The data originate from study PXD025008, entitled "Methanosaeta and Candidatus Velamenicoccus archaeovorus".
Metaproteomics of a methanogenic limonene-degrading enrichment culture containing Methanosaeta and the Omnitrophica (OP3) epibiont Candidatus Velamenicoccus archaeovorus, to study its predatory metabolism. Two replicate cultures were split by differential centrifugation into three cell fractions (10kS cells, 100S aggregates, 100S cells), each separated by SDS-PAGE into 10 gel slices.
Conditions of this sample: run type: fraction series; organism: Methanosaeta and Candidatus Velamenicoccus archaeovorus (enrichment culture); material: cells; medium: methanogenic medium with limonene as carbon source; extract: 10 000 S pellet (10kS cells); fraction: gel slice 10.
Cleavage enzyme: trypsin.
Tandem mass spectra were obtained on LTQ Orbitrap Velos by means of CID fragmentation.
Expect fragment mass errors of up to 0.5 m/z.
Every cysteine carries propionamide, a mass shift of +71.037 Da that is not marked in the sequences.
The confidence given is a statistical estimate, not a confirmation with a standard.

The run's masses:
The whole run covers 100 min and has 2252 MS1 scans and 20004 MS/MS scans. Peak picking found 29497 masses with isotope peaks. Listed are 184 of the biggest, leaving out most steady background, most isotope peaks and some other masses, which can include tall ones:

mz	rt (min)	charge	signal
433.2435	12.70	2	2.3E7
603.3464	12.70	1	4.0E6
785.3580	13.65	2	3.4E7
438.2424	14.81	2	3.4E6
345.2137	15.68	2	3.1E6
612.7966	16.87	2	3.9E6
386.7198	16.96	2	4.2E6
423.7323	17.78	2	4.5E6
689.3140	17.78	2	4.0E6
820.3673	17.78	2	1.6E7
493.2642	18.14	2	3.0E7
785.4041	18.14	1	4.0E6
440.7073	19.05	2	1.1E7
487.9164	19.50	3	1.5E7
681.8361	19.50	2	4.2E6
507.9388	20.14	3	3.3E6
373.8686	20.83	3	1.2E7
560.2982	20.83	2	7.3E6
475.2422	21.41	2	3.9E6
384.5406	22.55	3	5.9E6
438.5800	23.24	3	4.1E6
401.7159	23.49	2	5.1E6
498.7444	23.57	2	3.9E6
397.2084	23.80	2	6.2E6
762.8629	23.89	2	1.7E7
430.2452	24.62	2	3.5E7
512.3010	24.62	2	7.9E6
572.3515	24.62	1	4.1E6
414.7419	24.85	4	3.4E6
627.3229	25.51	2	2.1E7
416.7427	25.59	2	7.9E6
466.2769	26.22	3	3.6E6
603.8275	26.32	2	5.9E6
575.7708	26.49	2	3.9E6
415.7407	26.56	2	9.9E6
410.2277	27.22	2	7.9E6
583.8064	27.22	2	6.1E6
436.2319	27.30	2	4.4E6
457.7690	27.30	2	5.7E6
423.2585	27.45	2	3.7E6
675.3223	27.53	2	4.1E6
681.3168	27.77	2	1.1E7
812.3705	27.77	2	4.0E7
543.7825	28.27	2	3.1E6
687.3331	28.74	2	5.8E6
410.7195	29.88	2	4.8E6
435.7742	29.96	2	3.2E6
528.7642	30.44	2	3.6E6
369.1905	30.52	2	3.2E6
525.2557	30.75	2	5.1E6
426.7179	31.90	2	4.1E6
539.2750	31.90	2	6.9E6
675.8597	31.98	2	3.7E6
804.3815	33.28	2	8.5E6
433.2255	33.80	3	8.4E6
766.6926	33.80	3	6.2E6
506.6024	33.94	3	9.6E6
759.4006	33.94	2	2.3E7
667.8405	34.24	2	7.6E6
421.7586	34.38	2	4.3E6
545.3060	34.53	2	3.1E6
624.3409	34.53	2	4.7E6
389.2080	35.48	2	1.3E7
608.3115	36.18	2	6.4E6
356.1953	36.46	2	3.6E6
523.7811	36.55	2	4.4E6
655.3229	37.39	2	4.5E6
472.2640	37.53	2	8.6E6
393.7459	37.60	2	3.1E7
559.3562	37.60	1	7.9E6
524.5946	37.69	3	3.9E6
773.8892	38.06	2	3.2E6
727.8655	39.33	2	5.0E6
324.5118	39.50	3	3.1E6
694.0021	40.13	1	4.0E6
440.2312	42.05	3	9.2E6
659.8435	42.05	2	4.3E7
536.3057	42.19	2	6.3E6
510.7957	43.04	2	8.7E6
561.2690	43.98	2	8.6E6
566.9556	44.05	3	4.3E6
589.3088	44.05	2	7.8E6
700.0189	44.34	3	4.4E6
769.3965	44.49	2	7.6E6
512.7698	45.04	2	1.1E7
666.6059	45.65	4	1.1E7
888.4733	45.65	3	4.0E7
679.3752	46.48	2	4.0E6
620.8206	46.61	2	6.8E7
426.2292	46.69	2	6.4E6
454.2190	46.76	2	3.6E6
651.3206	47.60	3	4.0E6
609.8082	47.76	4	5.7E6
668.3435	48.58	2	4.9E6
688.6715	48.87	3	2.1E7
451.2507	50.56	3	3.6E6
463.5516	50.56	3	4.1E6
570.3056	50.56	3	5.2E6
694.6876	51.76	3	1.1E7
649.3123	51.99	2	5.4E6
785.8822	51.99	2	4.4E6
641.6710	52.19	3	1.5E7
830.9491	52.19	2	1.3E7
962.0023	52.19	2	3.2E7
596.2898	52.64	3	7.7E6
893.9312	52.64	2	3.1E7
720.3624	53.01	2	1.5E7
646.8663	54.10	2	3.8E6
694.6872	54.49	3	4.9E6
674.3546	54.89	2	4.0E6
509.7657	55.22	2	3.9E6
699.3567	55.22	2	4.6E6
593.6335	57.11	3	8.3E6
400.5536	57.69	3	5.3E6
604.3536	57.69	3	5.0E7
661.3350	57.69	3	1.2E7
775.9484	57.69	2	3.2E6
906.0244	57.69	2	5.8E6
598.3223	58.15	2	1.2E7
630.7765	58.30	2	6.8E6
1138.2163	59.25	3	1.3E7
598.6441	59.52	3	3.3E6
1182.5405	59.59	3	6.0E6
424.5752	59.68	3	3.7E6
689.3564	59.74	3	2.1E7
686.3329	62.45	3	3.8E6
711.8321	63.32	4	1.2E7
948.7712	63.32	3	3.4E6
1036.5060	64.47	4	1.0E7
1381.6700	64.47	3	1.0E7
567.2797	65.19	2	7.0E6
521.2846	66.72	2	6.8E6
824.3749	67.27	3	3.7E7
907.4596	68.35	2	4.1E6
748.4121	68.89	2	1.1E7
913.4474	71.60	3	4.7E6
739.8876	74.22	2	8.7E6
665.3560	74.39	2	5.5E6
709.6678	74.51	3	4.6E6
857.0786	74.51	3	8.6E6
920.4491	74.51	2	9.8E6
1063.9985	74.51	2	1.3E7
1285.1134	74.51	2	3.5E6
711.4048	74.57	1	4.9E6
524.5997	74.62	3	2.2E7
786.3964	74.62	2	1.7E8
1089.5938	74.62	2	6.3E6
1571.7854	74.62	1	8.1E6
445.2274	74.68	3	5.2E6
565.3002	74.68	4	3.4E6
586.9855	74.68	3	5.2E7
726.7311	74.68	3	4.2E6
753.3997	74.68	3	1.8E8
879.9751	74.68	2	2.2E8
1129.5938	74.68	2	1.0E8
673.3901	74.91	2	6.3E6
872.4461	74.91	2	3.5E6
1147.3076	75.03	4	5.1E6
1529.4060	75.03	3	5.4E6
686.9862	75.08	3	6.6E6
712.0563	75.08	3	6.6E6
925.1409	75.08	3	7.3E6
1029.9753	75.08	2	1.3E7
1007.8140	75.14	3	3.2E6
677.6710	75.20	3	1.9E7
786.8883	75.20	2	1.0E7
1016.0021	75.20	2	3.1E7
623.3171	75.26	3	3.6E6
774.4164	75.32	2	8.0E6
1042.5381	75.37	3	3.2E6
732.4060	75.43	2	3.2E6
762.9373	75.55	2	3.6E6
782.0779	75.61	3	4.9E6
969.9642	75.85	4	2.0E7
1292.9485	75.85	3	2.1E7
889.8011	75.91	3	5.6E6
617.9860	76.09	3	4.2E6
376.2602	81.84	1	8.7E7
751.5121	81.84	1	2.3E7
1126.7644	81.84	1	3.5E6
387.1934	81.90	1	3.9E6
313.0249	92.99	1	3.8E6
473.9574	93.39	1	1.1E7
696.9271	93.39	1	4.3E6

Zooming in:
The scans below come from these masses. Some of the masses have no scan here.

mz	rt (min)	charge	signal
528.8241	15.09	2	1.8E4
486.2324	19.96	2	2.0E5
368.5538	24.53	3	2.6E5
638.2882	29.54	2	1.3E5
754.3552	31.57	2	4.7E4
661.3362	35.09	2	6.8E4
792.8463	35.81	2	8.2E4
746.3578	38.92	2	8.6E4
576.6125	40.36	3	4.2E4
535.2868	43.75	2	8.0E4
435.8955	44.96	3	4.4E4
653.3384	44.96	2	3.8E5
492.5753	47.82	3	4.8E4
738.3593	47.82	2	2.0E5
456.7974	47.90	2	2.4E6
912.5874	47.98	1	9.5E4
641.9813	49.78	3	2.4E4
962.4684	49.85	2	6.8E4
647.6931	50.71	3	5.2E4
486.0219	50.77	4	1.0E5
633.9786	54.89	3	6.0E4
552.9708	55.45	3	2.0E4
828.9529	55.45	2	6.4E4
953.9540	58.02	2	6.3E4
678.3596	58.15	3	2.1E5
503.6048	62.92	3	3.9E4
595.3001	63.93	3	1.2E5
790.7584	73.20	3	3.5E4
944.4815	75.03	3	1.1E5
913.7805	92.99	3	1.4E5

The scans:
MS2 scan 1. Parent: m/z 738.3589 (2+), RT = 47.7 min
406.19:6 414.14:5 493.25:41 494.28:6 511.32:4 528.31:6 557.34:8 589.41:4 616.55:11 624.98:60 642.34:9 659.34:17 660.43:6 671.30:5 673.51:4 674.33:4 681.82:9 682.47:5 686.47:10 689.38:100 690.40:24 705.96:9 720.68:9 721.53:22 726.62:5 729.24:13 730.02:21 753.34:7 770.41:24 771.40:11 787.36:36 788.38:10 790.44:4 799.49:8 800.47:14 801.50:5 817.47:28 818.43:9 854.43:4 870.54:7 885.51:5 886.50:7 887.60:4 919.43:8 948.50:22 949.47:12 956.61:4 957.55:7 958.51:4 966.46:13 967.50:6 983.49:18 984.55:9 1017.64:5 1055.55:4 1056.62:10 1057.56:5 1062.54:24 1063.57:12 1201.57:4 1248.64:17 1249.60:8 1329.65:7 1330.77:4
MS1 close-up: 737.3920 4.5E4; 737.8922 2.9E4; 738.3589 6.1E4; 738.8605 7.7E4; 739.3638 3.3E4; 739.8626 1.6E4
Candidate sequences:
1) INWNMQPVSMQK, probability 0.99
Marked peaks: 689.38 [y6] | 624.98 [y10^2+] | 493.25 [y4] | 787.36 [b6] | 817.47 [y7] | 1062.54 [y9] | 690.40 [y6 isotope] | 770.41 [b6-NH3] | 948.50 [y8] | 983.49 [b8] | 1248.64 [y10] | 659.34 [b5] | 800.47 [y7-NH3] | 966.46 [b8-NH3] | 729.24 [precursor-H2O^2+] | 1063.57 [y9 isotope] | 949.47 [y8 isotope] | 771.40 [b6-NH3 isotope] | 788.38 [b6 isotope] | 818.43 [y7 isotope] | 681.82 [y11^2+] | 642.34 [b5-NH3] | 984.55 [b8 isotope] | 799.49 [y7-H2O] | 1249.60 [y10 isotope] | 1329.65 [b11] | 406.19 [y3] | 967.50 [b8-NH3 isotope] | 494.28 [y4 isotope] | 528.31 [b4] | 660.43 [b5 isotope] | 414.14 [b3] | 801.50 [y7-NH3 isotope] | 671.30 [y6-H2O] | 511.32 [b4-NH3] | 1201.57 [b10] | 1330.77 [b11 isotope]

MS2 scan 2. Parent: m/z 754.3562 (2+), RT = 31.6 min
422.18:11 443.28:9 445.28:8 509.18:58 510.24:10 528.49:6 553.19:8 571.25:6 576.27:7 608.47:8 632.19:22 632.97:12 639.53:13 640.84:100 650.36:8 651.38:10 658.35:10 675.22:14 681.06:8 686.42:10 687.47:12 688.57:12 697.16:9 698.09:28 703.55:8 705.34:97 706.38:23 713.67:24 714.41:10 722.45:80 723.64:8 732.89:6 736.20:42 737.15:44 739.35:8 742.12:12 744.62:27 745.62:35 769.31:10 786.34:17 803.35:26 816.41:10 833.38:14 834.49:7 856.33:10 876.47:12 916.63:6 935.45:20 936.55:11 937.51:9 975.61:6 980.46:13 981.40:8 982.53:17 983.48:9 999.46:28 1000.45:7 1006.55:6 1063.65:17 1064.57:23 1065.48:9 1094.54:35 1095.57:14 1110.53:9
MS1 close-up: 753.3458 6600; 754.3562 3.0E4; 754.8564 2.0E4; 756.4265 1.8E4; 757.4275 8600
Relative to scan 1, this peptide measures about 31.99 Da heavier. Shifted by that mass, divided by the ion's charge: scan 1's y8 to 980.46, y9 to 1094.54, y10^2+ to 640.84.
Candidate sequences:
1) INWNM(ox)QPVSM(ox)QK, probability 0.99
Marked peaks: 640.84 [y10^2+] | 705.34 [y6] | 509.18 [y4] | 745.62 [precursor-H2O^2+] | 1094.54 [y9] | 999.46 [b8] | 803.35 [b6] | 706.38 [y6 isotope] | 786.34 [b6-NH3] | 833.38 [y7] | 675.22 [b5] | 1095.57 [y9 isotope] | 980.46 [y8] | 422.18 [y3] | 816.41 [y7-NH3] | 608.47 [y5] | 1000.45 [b8 isotope] | 834.49 [y7 isotope]

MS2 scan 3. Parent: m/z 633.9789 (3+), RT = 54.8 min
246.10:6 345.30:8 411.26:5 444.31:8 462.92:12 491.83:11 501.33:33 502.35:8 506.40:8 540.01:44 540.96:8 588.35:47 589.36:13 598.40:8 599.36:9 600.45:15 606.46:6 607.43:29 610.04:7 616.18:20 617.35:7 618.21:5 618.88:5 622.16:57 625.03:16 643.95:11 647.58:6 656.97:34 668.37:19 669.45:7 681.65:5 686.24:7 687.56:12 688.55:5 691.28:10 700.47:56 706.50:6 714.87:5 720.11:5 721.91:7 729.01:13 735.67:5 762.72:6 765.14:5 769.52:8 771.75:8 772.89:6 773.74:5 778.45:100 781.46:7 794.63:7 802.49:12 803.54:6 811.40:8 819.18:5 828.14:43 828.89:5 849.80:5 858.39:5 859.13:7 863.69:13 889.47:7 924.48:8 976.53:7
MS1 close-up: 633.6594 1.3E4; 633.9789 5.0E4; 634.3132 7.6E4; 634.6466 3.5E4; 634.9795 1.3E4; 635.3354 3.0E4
Candidate sequences:
1) GHCDIVDISSDVSGVVAR, probability 0.99
Marked peaks: 778.45 [b15^2+] | 700.47 [b13^2+] | 588.35 [y6] | 828.14 [b16^2+] | 656.97 [b12^2+] | 501.33 [y5] | 607.43 [b11^2+] | 668.37 [a6] | 729.01 [b14^2+] | 863.69 [b17^2+] | 589.36 [y6 isotope] | 802.49 [y8] | 687.56 [y7] | 462.92 [b8^2+] | 691.28 [b13-H2O^2+] | 769.52 [b15-H2O^2+] | 502.35 [y5 isotope] | 811.40 [b7] | 345.30 [y3] | 444.31 [y4] | 924.48 [b8] | 506.40 [b9^2+] | 889.47 [y9] | 976.53 [y10] | 246.10 [y2] | 803.54 [y8 isotope] | 688.55 [y7 isotope]

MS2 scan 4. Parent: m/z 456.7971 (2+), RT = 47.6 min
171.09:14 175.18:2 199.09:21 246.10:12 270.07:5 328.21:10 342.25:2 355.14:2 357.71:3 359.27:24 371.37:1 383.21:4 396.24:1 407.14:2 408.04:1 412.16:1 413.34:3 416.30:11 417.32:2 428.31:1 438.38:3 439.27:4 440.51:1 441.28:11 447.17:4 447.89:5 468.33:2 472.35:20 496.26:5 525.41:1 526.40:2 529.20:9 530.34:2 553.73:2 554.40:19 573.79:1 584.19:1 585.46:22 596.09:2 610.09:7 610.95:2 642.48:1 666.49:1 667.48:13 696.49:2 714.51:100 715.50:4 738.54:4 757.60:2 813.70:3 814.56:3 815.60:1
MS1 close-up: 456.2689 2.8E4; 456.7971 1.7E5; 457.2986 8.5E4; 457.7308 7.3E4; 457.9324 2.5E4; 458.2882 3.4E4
Candidate sequences:
1) VVELLLAR, probability 0.99
Marked peaks: 714.51 [y6] | 359.27 [y3] | 585.46 [y5] | 199.09 [b2] | 472.35 [y4] | 554.40 [b5] | 171.09 [a2] | 667.48 [b6] | 246.10 [y2] | 441.28 [b4] | 328.21 [b3] | 447.89 [precursor-H2O^2+] | 715.50 [y6 isotope] | 738.54 [b7] | 357.71 [y6^2+] | 413.34 [a4] | 526.40 [a5] | 175.18 [y1]

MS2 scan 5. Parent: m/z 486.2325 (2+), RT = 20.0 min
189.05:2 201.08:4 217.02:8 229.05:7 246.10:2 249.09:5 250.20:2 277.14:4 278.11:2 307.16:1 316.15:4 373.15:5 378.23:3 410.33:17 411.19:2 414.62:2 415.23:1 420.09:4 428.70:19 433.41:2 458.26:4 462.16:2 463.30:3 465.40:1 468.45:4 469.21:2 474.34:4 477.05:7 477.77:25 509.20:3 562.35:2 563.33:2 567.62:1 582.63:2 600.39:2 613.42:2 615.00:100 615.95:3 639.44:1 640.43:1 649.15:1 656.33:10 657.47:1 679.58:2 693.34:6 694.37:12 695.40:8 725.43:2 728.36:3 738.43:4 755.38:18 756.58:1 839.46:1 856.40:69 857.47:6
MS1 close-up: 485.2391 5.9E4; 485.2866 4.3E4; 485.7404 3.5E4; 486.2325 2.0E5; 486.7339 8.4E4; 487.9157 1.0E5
Candidate sequences:
1) SEVFHQQP, probability 0.99
Marked peaks: 856.40 [b7] | 428.70 [b7^2+] | 755.38 [y6] | 656.33 [y5] | 217.02 [b2] | 857.47 [b7 isotope] | 738.43 [y6-NH3] | 316.15 [b3] | 378.23 [y6^2+] | 509.20 [y4] | 463.30 [b4] | 728.36 [b6] | 189.05 [a2] | 657.47 [y5 isotope]

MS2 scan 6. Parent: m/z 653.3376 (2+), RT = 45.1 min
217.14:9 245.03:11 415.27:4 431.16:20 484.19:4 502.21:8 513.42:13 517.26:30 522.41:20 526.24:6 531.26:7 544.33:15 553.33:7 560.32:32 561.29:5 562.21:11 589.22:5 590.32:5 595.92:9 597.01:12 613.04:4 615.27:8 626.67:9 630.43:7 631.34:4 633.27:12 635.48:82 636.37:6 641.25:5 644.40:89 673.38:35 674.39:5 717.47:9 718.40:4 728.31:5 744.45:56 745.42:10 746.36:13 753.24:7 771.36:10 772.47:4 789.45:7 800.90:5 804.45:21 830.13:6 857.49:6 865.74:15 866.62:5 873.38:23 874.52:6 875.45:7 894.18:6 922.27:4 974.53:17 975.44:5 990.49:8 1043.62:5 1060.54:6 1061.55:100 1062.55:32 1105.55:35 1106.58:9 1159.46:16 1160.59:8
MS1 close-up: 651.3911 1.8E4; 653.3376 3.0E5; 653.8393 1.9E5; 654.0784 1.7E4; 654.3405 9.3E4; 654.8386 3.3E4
Candidate sequences:
1) LMSTEAIENAVK, probability 0.99
Marked peaks: 1061.55 [y10] | 644.40 [precursor-H2O^2+] | 744.45 [y7] | 673.38 [y6] | 1062.55 [y10 isotope] | 560.32 [y5] | 873.38 [y8] | 522.41 [y10-H2O^2+] | 431.16 [y4] | 974.53 [y9] | 1159.46 [b11] | 544.33 [b5-H2O] | 746.36 [b7] | 633.27 [b6] | 597.01 [y11^2+] | 562.21 [b5] | 245.03 [b2] | 745.42 [y7 isotope] | 217.14 [a2] | 615.27 [b6-H2O] | 1160.59 [b11 isotope] | 531.26 [y10^2+] | 875.45 [b8] | 857.49 [b8-H2O] | 874.52 [y8 isotope] | 1060.54 [b10] | 975.44 [y9 isotope] | 1043.62 [y10-H2O] | 674.39 [y6 isotope] | 728.31 [b7-H2O] | 561.29 [y5 isotope] | 415.27 [b4-H2O]

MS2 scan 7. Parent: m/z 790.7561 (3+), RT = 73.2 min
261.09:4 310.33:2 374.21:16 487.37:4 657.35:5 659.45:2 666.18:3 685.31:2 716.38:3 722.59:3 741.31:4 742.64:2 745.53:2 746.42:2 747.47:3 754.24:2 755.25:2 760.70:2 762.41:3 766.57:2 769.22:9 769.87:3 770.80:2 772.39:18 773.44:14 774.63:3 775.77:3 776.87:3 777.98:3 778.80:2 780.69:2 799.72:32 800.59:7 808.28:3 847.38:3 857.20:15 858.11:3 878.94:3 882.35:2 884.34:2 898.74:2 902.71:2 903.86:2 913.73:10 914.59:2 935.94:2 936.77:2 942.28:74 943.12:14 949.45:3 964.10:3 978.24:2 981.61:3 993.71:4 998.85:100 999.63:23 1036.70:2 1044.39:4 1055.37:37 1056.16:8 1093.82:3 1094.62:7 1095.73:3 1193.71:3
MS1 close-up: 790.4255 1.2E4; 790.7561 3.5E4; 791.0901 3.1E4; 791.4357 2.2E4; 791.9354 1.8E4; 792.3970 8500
Candidate sequences:
1) M(ox)LILGIDPGLHVTGYGLIEADR via the M+1 peak, probability 0.99
Marked peaks: 998.85 [y19^2+] | 942.28 [y18^2+] | 1055.37 [y20^2+] | 799.72 [y15^2+] | 772.39 [b7] | 374.21 [b3] | 857.20 [y16^2+] | 913.73 [y17^2+] | 1094.62 [y10] | 487.37 [b4] | 261.09 [b2] | 722.59 [y13^2+] | 1095.73 [y10 isotope] | 716.38 [y6] | 1193.71 [y11]

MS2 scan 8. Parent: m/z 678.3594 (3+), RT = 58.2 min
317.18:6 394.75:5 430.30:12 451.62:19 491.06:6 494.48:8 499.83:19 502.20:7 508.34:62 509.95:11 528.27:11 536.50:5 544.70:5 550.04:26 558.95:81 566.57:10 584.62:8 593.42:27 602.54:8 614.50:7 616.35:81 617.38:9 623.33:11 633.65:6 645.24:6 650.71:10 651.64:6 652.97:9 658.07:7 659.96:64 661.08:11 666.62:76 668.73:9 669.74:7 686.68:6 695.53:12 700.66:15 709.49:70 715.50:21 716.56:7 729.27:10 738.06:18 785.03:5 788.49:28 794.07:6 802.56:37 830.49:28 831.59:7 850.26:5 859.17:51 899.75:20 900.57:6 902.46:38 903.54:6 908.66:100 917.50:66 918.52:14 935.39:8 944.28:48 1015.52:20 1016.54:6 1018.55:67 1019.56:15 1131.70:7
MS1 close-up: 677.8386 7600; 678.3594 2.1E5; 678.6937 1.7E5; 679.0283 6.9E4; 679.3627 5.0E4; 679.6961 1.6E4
Candidate sequences:
1) NRQEFINITSDVGEIVAK, probability 0.99
Marked peaks: 908.66 [b16^2+] | 558.95 [b9^2+] | 616.35 [y6] | 709.49 [b12^2+] | 1018.55 [y10] | 917.50 [y9] | 659.96 [b11^2+] | 508.34 [b8^2+] | 859.17 [b15^2+] | 944.28 [b17^2+] | 902.46 [b7] | 802.56 [b14^2+] | 830.49 [y8] | 788.49 [b6] | 593.42 [b10-H2O^2+] | 550.04 [b9-H2O^2+] | 715.50 [y7] | 1015.52 [b8] | 738.06 [b13^2+] | 1019.56 [y10 isotope] | 918.52 [y9 isotope] | 430.30 [y4] | 509.95 [y10^2+] | 623.33 [y12^2+] | 528.27 [b4] | 566.57 [y11^2+] | 617.38 [y6 isotope] | 602.54 [b10^2+] | 831.59 [y8 isotope] | 716.56 [y7 isotope] | 614.50 [y12-H2O^2+] | 1131.70 [y11] | 317.18 [y3] | 903.54 [b7 isotope] | 1016.54 [b8 isotope] | 394.75 [b6^2+]

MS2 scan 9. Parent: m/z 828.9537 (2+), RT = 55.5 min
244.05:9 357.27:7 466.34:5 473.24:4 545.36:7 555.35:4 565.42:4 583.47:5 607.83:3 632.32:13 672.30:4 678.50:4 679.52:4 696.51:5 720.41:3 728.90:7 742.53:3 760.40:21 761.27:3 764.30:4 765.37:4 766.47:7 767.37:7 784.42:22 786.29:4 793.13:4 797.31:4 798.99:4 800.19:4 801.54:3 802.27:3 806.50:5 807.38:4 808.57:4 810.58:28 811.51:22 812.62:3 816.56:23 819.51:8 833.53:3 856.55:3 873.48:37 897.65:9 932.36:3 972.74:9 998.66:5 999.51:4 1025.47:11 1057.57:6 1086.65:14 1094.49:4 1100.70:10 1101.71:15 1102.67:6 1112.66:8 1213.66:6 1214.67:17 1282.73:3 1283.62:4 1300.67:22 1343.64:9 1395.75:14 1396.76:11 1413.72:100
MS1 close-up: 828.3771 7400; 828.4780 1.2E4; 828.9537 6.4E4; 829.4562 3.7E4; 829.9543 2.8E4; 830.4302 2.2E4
Candidate sequences:
1) SLIEQNVIQSGMIPK, probability 0.99
Marked peaks: 1413.72 [b13] | 873.48 [y8] | 1300.67 [b12] | 784.42 [b7] | 760.40 [y7] | 1214.67 [y11] | 1395.75 [b13-H2O] | 1086.65 [y10] | 632.32 [y6] | 1025.47 [b9] | 244.05 [y2] | 972.74 [y9] | 897.65 [b8] | 1343.64 [y12] | 1112.66 [b10] | 728.90 [y13^2+] | 766.47 [b7-H2O] | 545.36 [y5] | 357.27 [y3] | 1283.62 [b12-NH3] | 1094.49 [b10-H2O] | 607.83 [y11^2+] | 1282.73 [b12-H2O] | 761.27 [y7 isotope] | 856.55 [y8-NH3]

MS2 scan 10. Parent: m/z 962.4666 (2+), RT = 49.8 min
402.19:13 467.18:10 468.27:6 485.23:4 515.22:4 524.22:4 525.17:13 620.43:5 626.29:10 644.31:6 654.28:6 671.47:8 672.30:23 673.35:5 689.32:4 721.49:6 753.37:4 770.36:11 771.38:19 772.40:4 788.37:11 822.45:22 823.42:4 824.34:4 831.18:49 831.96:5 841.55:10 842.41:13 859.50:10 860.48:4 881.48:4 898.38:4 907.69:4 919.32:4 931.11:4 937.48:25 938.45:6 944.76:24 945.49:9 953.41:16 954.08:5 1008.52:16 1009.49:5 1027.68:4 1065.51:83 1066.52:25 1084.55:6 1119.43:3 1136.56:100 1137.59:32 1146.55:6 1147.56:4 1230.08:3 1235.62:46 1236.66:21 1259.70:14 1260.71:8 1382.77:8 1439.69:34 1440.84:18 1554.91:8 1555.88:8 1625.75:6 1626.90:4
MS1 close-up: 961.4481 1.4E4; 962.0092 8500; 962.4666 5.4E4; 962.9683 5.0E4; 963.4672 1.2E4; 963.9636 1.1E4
Candidate sequences:
1) QGLADGFVAGADTTTSDVAK, probability 0.99
Marked peaks: 1136.56 [y12] | 1065.51 [y11] | 1235.62 [y13] | 1439.69 [y15] | 1137.59 [y12 isotope] | 937.48 [y9] | 1066.52 [y11 isotope] | 672.30 [b7-NH3] | 822.45 [y8] | 1236.66 [y13 isotope] | 771.38 [b8-NH3] | 1440.84 [y15 isotope] | 1008.52 [y10] | 953.41 [precursor-H2O^2+] | 525.17 [b6-NH3] | 842.41 [b9-NH3] | 770.36 [b8-H2O] | 788.37 [b8] | 841.55 [b9-H2O] | 467.18 [b5-H2O] | 859.50 [b9] | 671.47 [b7-H2O] | 1382.77 [y14] | 1625.75 [y17] | 721.49 [y7] | 1084.55 [b12-H2O] | 938.45 [y9 isotope] | 620.43 [y6] | 1009.49 [y10 isotope] | 673.35 [b7-NH3 isotope] | 485.23 [b5] | 772.40 [b8-NH3 isotope] | 524.22 [b6-H2O] | 823.42 [y8 isotope] | 1626.90 [y17 isotope] | 860.48 [b9 isotope] | 689.32 [b7] | 1119.43 [y12-NH3]

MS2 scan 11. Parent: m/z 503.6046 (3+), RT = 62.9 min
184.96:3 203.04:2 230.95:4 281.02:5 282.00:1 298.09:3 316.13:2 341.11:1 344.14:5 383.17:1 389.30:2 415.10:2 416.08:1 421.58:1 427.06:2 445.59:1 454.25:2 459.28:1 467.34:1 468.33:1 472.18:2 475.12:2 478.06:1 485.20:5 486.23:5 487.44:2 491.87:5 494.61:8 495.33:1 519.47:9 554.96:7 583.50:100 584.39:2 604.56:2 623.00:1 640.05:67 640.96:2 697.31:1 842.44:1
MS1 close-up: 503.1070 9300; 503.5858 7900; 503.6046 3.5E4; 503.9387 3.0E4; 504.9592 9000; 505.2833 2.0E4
Candidate sequences:
1) DDIGAFLPEYLKK, probability 0.99
Marked peaks: 583.50 [y10^2+] | 640.05 [y11^2+] | 519.47 [y8^2+] | 554.96 [y9^2+] | 344.14 [b3] | 230.95 [b2] | 472.18 [b5] | 415.10 [b8^2+] | 427.06 [y11^3+]

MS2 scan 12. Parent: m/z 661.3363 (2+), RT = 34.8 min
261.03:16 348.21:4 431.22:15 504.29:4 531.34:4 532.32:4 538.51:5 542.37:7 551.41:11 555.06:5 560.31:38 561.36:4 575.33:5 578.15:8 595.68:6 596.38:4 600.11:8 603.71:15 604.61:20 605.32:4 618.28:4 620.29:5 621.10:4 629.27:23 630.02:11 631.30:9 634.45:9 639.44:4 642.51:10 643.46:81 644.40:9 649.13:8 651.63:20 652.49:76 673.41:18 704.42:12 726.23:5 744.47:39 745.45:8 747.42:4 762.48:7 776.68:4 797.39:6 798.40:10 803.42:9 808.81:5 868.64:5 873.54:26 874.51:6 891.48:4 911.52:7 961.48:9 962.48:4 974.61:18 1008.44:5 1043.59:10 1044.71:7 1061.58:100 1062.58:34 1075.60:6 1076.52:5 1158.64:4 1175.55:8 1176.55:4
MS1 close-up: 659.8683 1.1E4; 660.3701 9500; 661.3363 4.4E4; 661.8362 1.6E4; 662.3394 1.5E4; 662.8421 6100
Compared with scan 6, the neutral mass is about 16.00 Da heavier. Shared peaks include scan 6's y5, y6, y7, y8, y9, y10 and y10^2+. Shifted by that mass: that scan's b2 to 261.03, b5 to 578.15, b7 to 762.48, b8 to 891.48, b10 to 1076.52.
Candidate sequences:
1) LM(ox)STEAIENAVK, probability 0.99
Marked peaks: 1061.58 [y10] | 652.49 [precursor-H2O^2+] | 744.47 [y7] | 560.31 [y5] | 1062.58 [y10 isotope] | 873.54 [y8] | 974.61 [y9] | 673.41 [y6] | 261.03 [b2] | 431.22 [b4-H2O or y4] | 1043.59 [y10-H2O] | 631.30 [b6-H2O] | 578.15 [b5] | 1175.55 [b11] | 745.45 [y7 isotope] | 762.48 [b7] | 542.37 [y5-H2O] | 1044.71 [y10-H2O isotope] | 874.51 [y8 isotope] | 1076.52 [b10] | 561.36 [y5 isotope] | 348.21 [b3] | 1176.55 [b11 isotope] | 891.48 [b8] | 1158.64 [b11-NH3] | 531.34 [y10^2+]

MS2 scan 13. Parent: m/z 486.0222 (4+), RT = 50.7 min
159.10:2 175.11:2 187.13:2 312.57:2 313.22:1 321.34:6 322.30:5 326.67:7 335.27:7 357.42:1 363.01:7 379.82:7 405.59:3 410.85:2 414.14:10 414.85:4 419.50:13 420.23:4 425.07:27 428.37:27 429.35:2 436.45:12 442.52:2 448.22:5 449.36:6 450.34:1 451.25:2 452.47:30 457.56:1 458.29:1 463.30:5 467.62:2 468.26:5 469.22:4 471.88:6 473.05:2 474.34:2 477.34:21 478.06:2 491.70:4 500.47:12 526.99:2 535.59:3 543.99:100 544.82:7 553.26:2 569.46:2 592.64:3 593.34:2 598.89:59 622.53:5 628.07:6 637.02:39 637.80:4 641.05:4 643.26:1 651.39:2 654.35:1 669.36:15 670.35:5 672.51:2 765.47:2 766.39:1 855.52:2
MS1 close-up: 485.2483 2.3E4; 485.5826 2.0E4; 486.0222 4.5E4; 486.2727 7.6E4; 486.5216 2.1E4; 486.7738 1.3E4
Candidate sequences:
1) IRVDNAWSQIDVQLKR, probability 0.99
Marked peaks: 543.99 [y9^2+] | 637.02 [y10^2+] | 428.37 [b7^2+] | 425.07 [y10^3+] | 669.36 [b6] | 500.47 [y8^2+] | 436.45 [y7^2+] | 335.27 [b6^2+] | 379.82 [y6^2+] | 471.88 [b8^2+] | 670.35 [b6 isotope] | 159.10 [W immonium] | 672.51 [y11^2+]

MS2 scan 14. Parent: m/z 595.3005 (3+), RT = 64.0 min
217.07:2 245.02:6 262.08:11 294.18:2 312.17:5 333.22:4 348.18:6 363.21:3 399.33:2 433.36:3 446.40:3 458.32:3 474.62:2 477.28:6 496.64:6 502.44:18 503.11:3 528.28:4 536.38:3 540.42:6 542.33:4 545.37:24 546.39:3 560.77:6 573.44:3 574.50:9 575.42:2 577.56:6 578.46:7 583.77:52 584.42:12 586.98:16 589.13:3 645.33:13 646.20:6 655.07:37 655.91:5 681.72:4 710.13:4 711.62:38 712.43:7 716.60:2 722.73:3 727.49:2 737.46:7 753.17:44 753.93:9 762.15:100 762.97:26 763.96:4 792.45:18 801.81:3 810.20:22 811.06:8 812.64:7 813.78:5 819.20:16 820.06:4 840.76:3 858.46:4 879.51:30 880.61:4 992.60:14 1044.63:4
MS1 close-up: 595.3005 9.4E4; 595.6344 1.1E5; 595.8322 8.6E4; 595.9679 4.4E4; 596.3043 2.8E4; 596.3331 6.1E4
Candidate sequences:
1) FNTIDQAEKFLESGGK, probability 0.99
Marked peaks: 762.15 [y14^2+] | 753.17 [y14-H2O^2+ or b13-H2O^2+] | 711.62 [y13^2+] | 655.07 [y12^2+] | 502.44 [y14-H2O^3+] | 819.20 [y15^2+ or b15^2+] | 645.33 [b11-H2O^2+] | 262.08 [b2] | 737.46 [y7] | 477.28 [y5] | 348.18 [y4] | 363.21 [b3] | 458.32 [b4-H2O] | 433.36 [y8^2+]

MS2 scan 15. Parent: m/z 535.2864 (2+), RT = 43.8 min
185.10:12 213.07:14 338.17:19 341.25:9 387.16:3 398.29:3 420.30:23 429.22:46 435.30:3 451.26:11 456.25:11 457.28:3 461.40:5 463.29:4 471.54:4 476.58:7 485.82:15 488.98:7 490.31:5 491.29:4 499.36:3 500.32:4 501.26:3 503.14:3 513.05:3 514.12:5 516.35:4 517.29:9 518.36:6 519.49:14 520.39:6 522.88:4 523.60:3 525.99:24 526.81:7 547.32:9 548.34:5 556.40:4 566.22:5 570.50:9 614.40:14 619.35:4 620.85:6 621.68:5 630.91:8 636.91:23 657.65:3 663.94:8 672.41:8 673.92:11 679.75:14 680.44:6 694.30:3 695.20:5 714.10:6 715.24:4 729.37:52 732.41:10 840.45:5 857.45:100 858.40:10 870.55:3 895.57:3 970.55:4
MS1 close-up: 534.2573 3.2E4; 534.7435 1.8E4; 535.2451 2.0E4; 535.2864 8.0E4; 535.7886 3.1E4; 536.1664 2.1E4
Candidate sequences:
1) VLQDYLYR, probability 0.99
Marked peaks: 857.45 [y6] | 729.37 [y5] | 429.22 [y6^2+] | 420.30 [y6-H2O^2+] | 338.17 [y2] | 485.82 [y7^2+] | 213.07 [b2] | 614.40 [y4] | 185.10 [a2] | 451.26 [y3] | 456.25 [b4] | 858.40 [y6 isotope] | 732.41 [b6] | 341.25 [b3] | 840.45 [y6-NH3] | 619.35 [b5] | 970.55 [y7] | 457.28 [b4 isotope] | 895.57 [b7]

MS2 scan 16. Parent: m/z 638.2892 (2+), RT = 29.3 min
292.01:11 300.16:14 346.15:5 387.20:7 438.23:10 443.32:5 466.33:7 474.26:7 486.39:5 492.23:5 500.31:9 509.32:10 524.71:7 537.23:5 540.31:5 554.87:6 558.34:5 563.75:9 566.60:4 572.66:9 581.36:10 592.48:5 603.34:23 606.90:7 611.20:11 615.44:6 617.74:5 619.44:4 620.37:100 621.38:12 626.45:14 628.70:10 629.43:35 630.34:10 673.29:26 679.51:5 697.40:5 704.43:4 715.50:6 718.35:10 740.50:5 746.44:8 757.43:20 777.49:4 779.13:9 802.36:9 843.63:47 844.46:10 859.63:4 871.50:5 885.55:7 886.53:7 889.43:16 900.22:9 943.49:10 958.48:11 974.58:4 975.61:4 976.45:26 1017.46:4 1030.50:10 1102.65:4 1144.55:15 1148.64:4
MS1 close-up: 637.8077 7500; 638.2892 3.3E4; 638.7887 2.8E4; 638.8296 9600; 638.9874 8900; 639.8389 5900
Candidate sequences:
1) SSASGPADESSPAI, probability 0.99
Marked peaks: 629.43 [precursor-H2O^2+] | 976.45 [b11] | 673.29 [b8] | 603.34 [y6] | 889.43 [b10] | 1144.55 [b13] | 300.16 [y3] | 958.48 [b11-H2O] | 718.35 [y7] | 1030.50 [y11] | 943.49 [y10] | 802.36 [b9] | 886.53 [y9] | 474.26 [y5] | 387.20 [y4] | 871.50 [b10-H2O] | 558.34 [b7] | 540.31 [b7-H2O]

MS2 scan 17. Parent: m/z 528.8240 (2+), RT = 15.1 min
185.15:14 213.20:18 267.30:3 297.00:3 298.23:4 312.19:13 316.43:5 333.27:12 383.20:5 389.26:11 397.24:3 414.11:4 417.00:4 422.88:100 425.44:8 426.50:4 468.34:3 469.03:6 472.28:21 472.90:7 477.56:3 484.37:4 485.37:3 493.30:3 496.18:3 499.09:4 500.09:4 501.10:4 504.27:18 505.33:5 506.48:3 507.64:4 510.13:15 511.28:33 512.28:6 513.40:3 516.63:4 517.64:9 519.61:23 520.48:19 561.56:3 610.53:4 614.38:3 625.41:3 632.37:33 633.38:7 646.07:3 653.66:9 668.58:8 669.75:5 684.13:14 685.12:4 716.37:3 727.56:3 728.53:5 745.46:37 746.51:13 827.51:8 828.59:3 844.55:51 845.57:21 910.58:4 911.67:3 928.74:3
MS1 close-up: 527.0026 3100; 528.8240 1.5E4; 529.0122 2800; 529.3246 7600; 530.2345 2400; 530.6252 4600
Candidate sequences:
1) IVVIKDNQK, probability 0.99
Marked peaks: 422.88 [y7^2+] | 844.55 [y7] | 745.46 [y6] | 632.37 [y5] | 519.61 [precursor-H2O^2+] | 845.57 [y7 isotope] | 472.28 [y8^2+] | 213.20 [b2] | 504.27 [y4] | 185.15 [a2] | 312.19 [b3] | 746.51 [y6 isotope] | 389.26 [y3] | 668.58 [b6] | 425.44 [b4] | 827.51 [y7-NH3] | 633.38 [y5 isotope] | 728.53 [y6-NH3] | 505.33 [y4 isotope] | 669.75 [b6 isotope] | 910.58 [b8] | 614.38 [y5-H2O] | 828.59 [y7-NH3 isotope] | 911.67 [b8 isotope]

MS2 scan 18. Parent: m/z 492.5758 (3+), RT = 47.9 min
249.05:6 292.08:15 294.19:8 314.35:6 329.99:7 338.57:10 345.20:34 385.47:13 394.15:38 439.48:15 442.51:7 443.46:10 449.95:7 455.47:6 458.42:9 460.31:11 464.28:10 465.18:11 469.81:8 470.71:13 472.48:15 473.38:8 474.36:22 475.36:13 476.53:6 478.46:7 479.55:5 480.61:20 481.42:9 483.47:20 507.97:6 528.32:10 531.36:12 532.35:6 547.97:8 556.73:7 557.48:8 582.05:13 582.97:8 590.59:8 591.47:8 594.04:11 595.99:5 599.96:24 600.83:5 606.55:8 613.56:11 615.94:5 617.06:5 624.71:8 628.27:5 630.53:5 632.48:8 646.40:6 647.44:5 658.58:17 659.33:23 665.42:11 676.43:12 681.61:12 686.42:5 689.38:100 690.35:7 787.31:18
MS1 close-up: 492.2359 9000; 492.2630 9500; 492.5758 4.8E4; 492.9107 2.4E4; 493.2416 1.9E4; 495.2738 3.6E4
The same neutral mass as scan 1, in a different charge state and at about the same time. Shared peaks include that scan's b4, b5, b6, y6 and y10^2+.
Candidate sequences:
1) INWNMQPVSMQK, probability 0.99
Marked peaks: 689.38 [y6] | 394.15 [b6^2+] | 345.20 [y6^2+] | 659.33 [b5] | 787.31 [b6] | 665.42 [b11^2+] | 528.32 [b4] | 624.71 [y10^2+] | 690.35 [y6 isotope]

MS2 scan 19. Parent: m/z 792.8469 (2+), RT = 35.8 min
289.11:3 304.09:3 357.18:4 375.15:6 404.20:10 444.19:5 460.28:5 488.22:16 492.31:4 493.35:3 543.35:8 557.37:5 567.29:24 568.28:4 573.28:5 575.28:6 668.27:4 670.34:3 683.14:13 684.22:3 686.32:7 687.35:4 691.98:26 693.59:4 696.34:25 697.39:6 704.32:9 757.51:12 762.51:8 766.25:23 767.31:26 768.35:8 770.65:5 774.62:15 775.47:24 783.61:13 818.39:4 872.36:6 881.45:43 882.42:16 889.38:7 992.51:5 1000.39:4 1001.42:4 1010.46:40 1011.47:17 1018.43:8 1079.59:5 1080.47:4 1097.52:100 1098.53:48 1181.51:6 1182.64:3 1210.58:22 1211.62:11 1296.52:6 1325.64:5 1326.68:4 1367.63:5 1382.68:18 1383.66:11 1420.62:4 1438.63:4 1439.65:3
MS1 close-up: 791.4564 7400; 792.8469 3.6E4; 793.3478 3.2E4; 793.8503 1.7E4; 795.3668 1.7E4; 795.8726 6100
Candidate sequences:
1) AMGDLSENAEYDAAK, probability 0.99
Marked peaks: 1097.52 [y10] | 1098.53 [y10 isotope] | 881.45 [y8] | 1010.46 [y9] | 767.31 [y7] | 691.98 [y13^2+] | 696.34 [y6] | 567.29 [y5] | 1210.58 [y11] | 1382.68 [y13] | 1011.47 [y9 isotope] | 488.22 [b5] | 882.42 [y8 isotope] | 783.61 [precursor-H2O^2+] | 757.51 [y14^2+] | 1383.66 [y13 isotope] | 1211.62 [y11 isotope] | 404.20 [y4] | 704.32 [b7] | 768.35 [y7 isotope] | 1018.43 [b10] | 889.38 [b9] | 686.32 [b7-H2O] | 697.39 [y6 isotope] | 1296.52 [b12] | 375.15 [b4] | 872.36 [b9-NH3] | 575.28 [b6] | 1181.51 [b11] | 460.28 [a5] | 1367.63 [b13] | 1079.59 [y10-H2O] | 1325.64 [y12] | 557.37 [b6-H2O] | 992.51 [y9-H2O] | 357.18 [b4-H2O] | 1001.42 [b10-NH3] | 687.35 [b7-H2O isotope] | 1000.39 [b10-H2O] | 1326.68 [y12 isotope] | 1438.63 [b14] | 568.28 [y5 isotope] | 1420.62 [b14-H2O] | 818.39 [b8] | 289.11 [y3] | 1439.65 [b14 isotope] | 1182.64 [b11 isotope]

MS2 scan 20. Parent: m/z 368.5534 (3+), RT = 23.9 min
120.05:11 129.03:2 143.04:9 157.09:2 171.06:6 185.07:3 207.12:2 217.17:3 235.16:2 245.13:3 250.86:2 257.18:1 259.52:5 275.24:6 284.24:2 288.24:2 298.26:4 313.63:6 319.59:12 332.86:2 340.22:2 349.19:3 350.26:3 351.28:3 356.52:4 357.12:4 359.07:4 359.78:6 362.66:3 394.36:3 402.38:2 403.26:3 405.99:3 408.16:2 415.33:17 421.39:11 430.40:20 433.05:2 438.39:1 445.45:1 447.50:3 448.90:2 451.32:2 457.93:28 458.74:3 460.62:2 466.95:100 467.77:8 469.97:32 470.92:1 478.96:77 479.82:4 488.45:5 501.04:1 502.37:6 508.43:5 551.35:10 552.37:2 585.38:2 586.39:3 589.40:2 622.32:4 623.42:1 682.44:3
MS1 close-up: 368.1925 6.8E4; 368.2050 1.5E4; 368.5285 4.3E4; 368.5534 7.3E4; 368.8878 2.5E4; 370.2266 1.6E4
Candidate sequences: no reliable match

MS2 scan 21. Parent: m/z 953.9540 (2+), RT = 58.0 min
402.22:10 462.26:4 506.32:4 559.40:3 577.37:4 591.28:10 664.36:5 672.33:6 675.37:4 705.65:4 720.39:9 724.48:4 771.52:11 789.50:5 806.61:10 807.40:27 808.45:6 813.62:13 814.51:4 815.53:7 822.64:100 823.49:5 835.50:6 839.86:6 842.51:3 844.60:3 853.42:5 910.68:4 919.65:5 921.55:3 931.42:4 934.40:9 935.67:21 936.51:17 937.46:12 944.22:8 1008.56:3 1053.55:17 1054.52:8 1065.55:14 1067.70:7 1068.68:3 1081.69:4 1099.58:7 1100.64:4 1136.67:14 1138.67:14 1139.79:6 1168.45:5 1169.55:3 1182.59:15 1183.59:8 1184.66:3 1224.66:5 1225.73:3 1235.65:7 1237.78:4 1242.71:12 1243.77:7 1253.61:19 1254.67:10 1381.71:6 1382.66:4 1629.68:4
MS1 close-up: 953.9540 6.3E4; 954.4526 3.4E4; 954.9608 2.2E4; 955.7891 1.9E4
Against scan 10, this peptide measures about 17.03 Da lighter. Recurring here: that scan's y8, y10, y11, y12 and y13. Shifted by that mass: scan 10's b7 to 672.33, b8 to 771.52, b9 to 842.51.
Candidate sequences:
1) (pyro)-QGLADGFVAGADTTTSDVAK, probability 0.90
2) IYTFQAEVFSEEESAR via the M+1 peak, probability 0.05
Different peptides fit this precursor.
Marked peaks for the leading candidate: 822.64 [y8] | 1065.55 [y11] | 1136.67 [y12] | 813.62 [y17^2+] | 771.52 [b8] | 720.39 [y15^2+] | 1235.65 [y13] | 1067.70 [b12-H2O] | 672.33 [b7] | 1168.45 [b13-H2O] | 919.65 [y9-H2O] | 823.49 [y8 isotope] | 1008.56 [y10] | 842.51 [b9]

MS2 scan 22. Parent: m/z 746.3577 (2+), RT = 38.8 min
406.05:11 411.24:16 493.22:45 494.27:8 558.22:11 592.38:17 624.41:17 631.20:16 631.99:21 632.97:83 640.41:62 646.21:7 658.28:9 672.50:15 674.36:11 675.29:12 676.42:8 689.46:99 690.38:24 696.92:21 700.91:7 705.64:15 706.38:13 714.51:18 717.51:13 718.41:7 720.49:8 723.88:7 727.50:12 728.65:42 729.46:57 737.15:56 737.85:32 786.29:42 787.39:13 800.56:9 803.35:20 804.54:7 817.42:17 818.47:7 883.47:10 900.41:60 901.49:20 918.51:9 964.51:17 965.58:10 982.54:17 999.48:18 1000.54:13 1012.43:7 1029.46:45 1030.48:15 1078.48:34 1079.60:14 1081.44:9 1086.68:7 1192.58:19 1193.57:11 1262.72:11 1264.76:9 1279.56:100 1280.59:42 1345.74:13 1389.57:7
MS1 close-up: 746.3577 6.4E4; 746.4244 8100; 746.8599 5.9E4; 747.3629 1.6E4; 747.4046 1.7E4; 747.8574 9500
Compared with scan 2, this peptide measures about 16.00 Da lighter. Shared peaks include that scan's b5, b6 and b8. Moved by the same mass: that scan's y4 to 493.22, y5 to 592.38, y6 to 689.46, y7 to 817.42, y8 to 964.51.
Candidate sequences:
1) INWNM(ox)QPVSMQK, probability 0.99
Marked peaks: 689.46 [y6] | 632.97 [y10^2+] | 900.41 [b7] | 737.15 [precursor-H2O^2+] | 493.22 [y4] | 786.29 [b6-NH3] | 1078.48 [y9] | 690.38 [y6 isotope] | 901.49 [b7 isotope] | 803.35 [b6] | 999.48 [b8] | 817.42 [y7] | 982.54 [b8-NH3] | 964.51 [y8] | 592.38 [y5] | 1079.60 [y9 isotope] | 787.39 [b6-NH3 isotope] | 1345.74 [b11] | 1000.54 [b8 isotope] | 675.29 [b5] | 965.58 [y8 isotope] | 883.47 [b7-NH3] | 658.28 [b5-NH3] | 494.27 [y4 isotope] | 818.47 [y7 isotope] | 1086.68 [b9] | 804.54 [b6 isotope]

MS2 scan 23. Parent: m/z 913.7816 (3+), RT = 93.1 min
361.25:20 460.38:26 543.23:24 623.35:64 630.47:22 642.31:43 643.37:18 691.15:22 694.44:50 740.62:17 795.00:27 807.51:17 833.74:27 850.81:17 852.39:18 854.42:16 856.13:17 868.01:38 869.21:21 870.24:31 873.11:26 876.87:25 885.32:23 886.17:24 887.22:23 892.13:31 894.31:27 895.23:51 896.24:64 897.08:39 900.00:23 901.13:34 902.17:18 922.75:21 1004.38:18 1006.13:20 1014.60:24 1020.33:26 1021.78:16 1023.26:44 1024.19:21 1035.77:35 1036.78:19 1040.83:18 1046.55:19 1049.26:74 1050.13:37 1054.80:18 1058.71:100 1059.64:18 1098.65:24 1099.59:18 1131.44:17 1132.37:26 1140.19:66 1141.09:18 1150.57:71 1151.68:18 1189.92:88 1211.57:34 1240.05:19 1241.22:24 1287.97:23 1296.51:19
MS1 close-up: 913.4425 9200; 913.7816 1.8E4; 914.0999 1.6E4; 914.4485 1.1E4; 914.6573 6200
Candidate sequences: no confident match

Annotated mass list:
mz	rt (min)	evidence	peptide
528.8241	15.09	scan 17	IVVIKDNQK
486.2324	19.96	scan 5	SEVFHQQP
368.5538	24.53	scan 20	unknown
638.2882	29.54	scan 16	SSASGPADESSPAI
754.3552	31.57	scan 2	INWNM(ox)QPVSM(ox)QK
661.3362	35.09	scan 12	LM(ox)STEAIENAVK
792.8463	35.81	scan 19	AMGDLSENAEYDAAK
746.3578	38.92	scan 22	INWNM(ox)QPVSMQK
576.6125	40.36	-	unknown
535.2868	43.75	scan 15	VLQDYLYR
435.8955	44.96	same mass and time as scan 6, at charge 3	LMSTEAIENAVK
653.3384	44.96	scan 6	LMSTEAIENAVK
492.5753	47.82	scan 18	INWNMQPVSMQK
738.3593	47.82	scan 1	INWNMQPVSMQK
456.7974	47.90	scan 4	VVELLLAR
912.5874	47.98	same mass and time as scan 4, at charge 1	VVELLLAR
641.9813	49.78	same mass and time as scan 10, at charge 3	QGLADGFVAGADTTTSDVAK
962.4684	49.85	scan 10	QGLADGFVAGADTTTSDVAK
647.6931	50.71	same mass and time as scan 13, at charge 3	IRVDNAWSQIDVQLKR
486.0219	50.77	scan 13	IRVDNAWSQIDVQLKR
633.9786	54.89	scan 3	GHCDIVDISSDVSGVVAR
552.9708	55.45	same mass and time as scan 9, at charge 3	SLIEQNVIQSGMIPK
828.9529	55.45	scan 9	SLIEQNVIQSGMIPK
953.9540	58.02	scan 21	(pyro)-QGLADGFVAGADTTTSDVAK
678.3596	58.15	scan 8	NRQEFINITSDVGEIVAK
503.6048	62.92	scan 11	DDIGAFLPEYLKK
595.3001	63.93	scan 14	FNTIDQAEKFLESGGK
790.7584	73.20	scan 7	M(ox)LILGIDPGLHVTGYGLIEADR via the M+1 peak
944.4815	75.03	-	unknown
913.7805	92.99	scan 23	unknown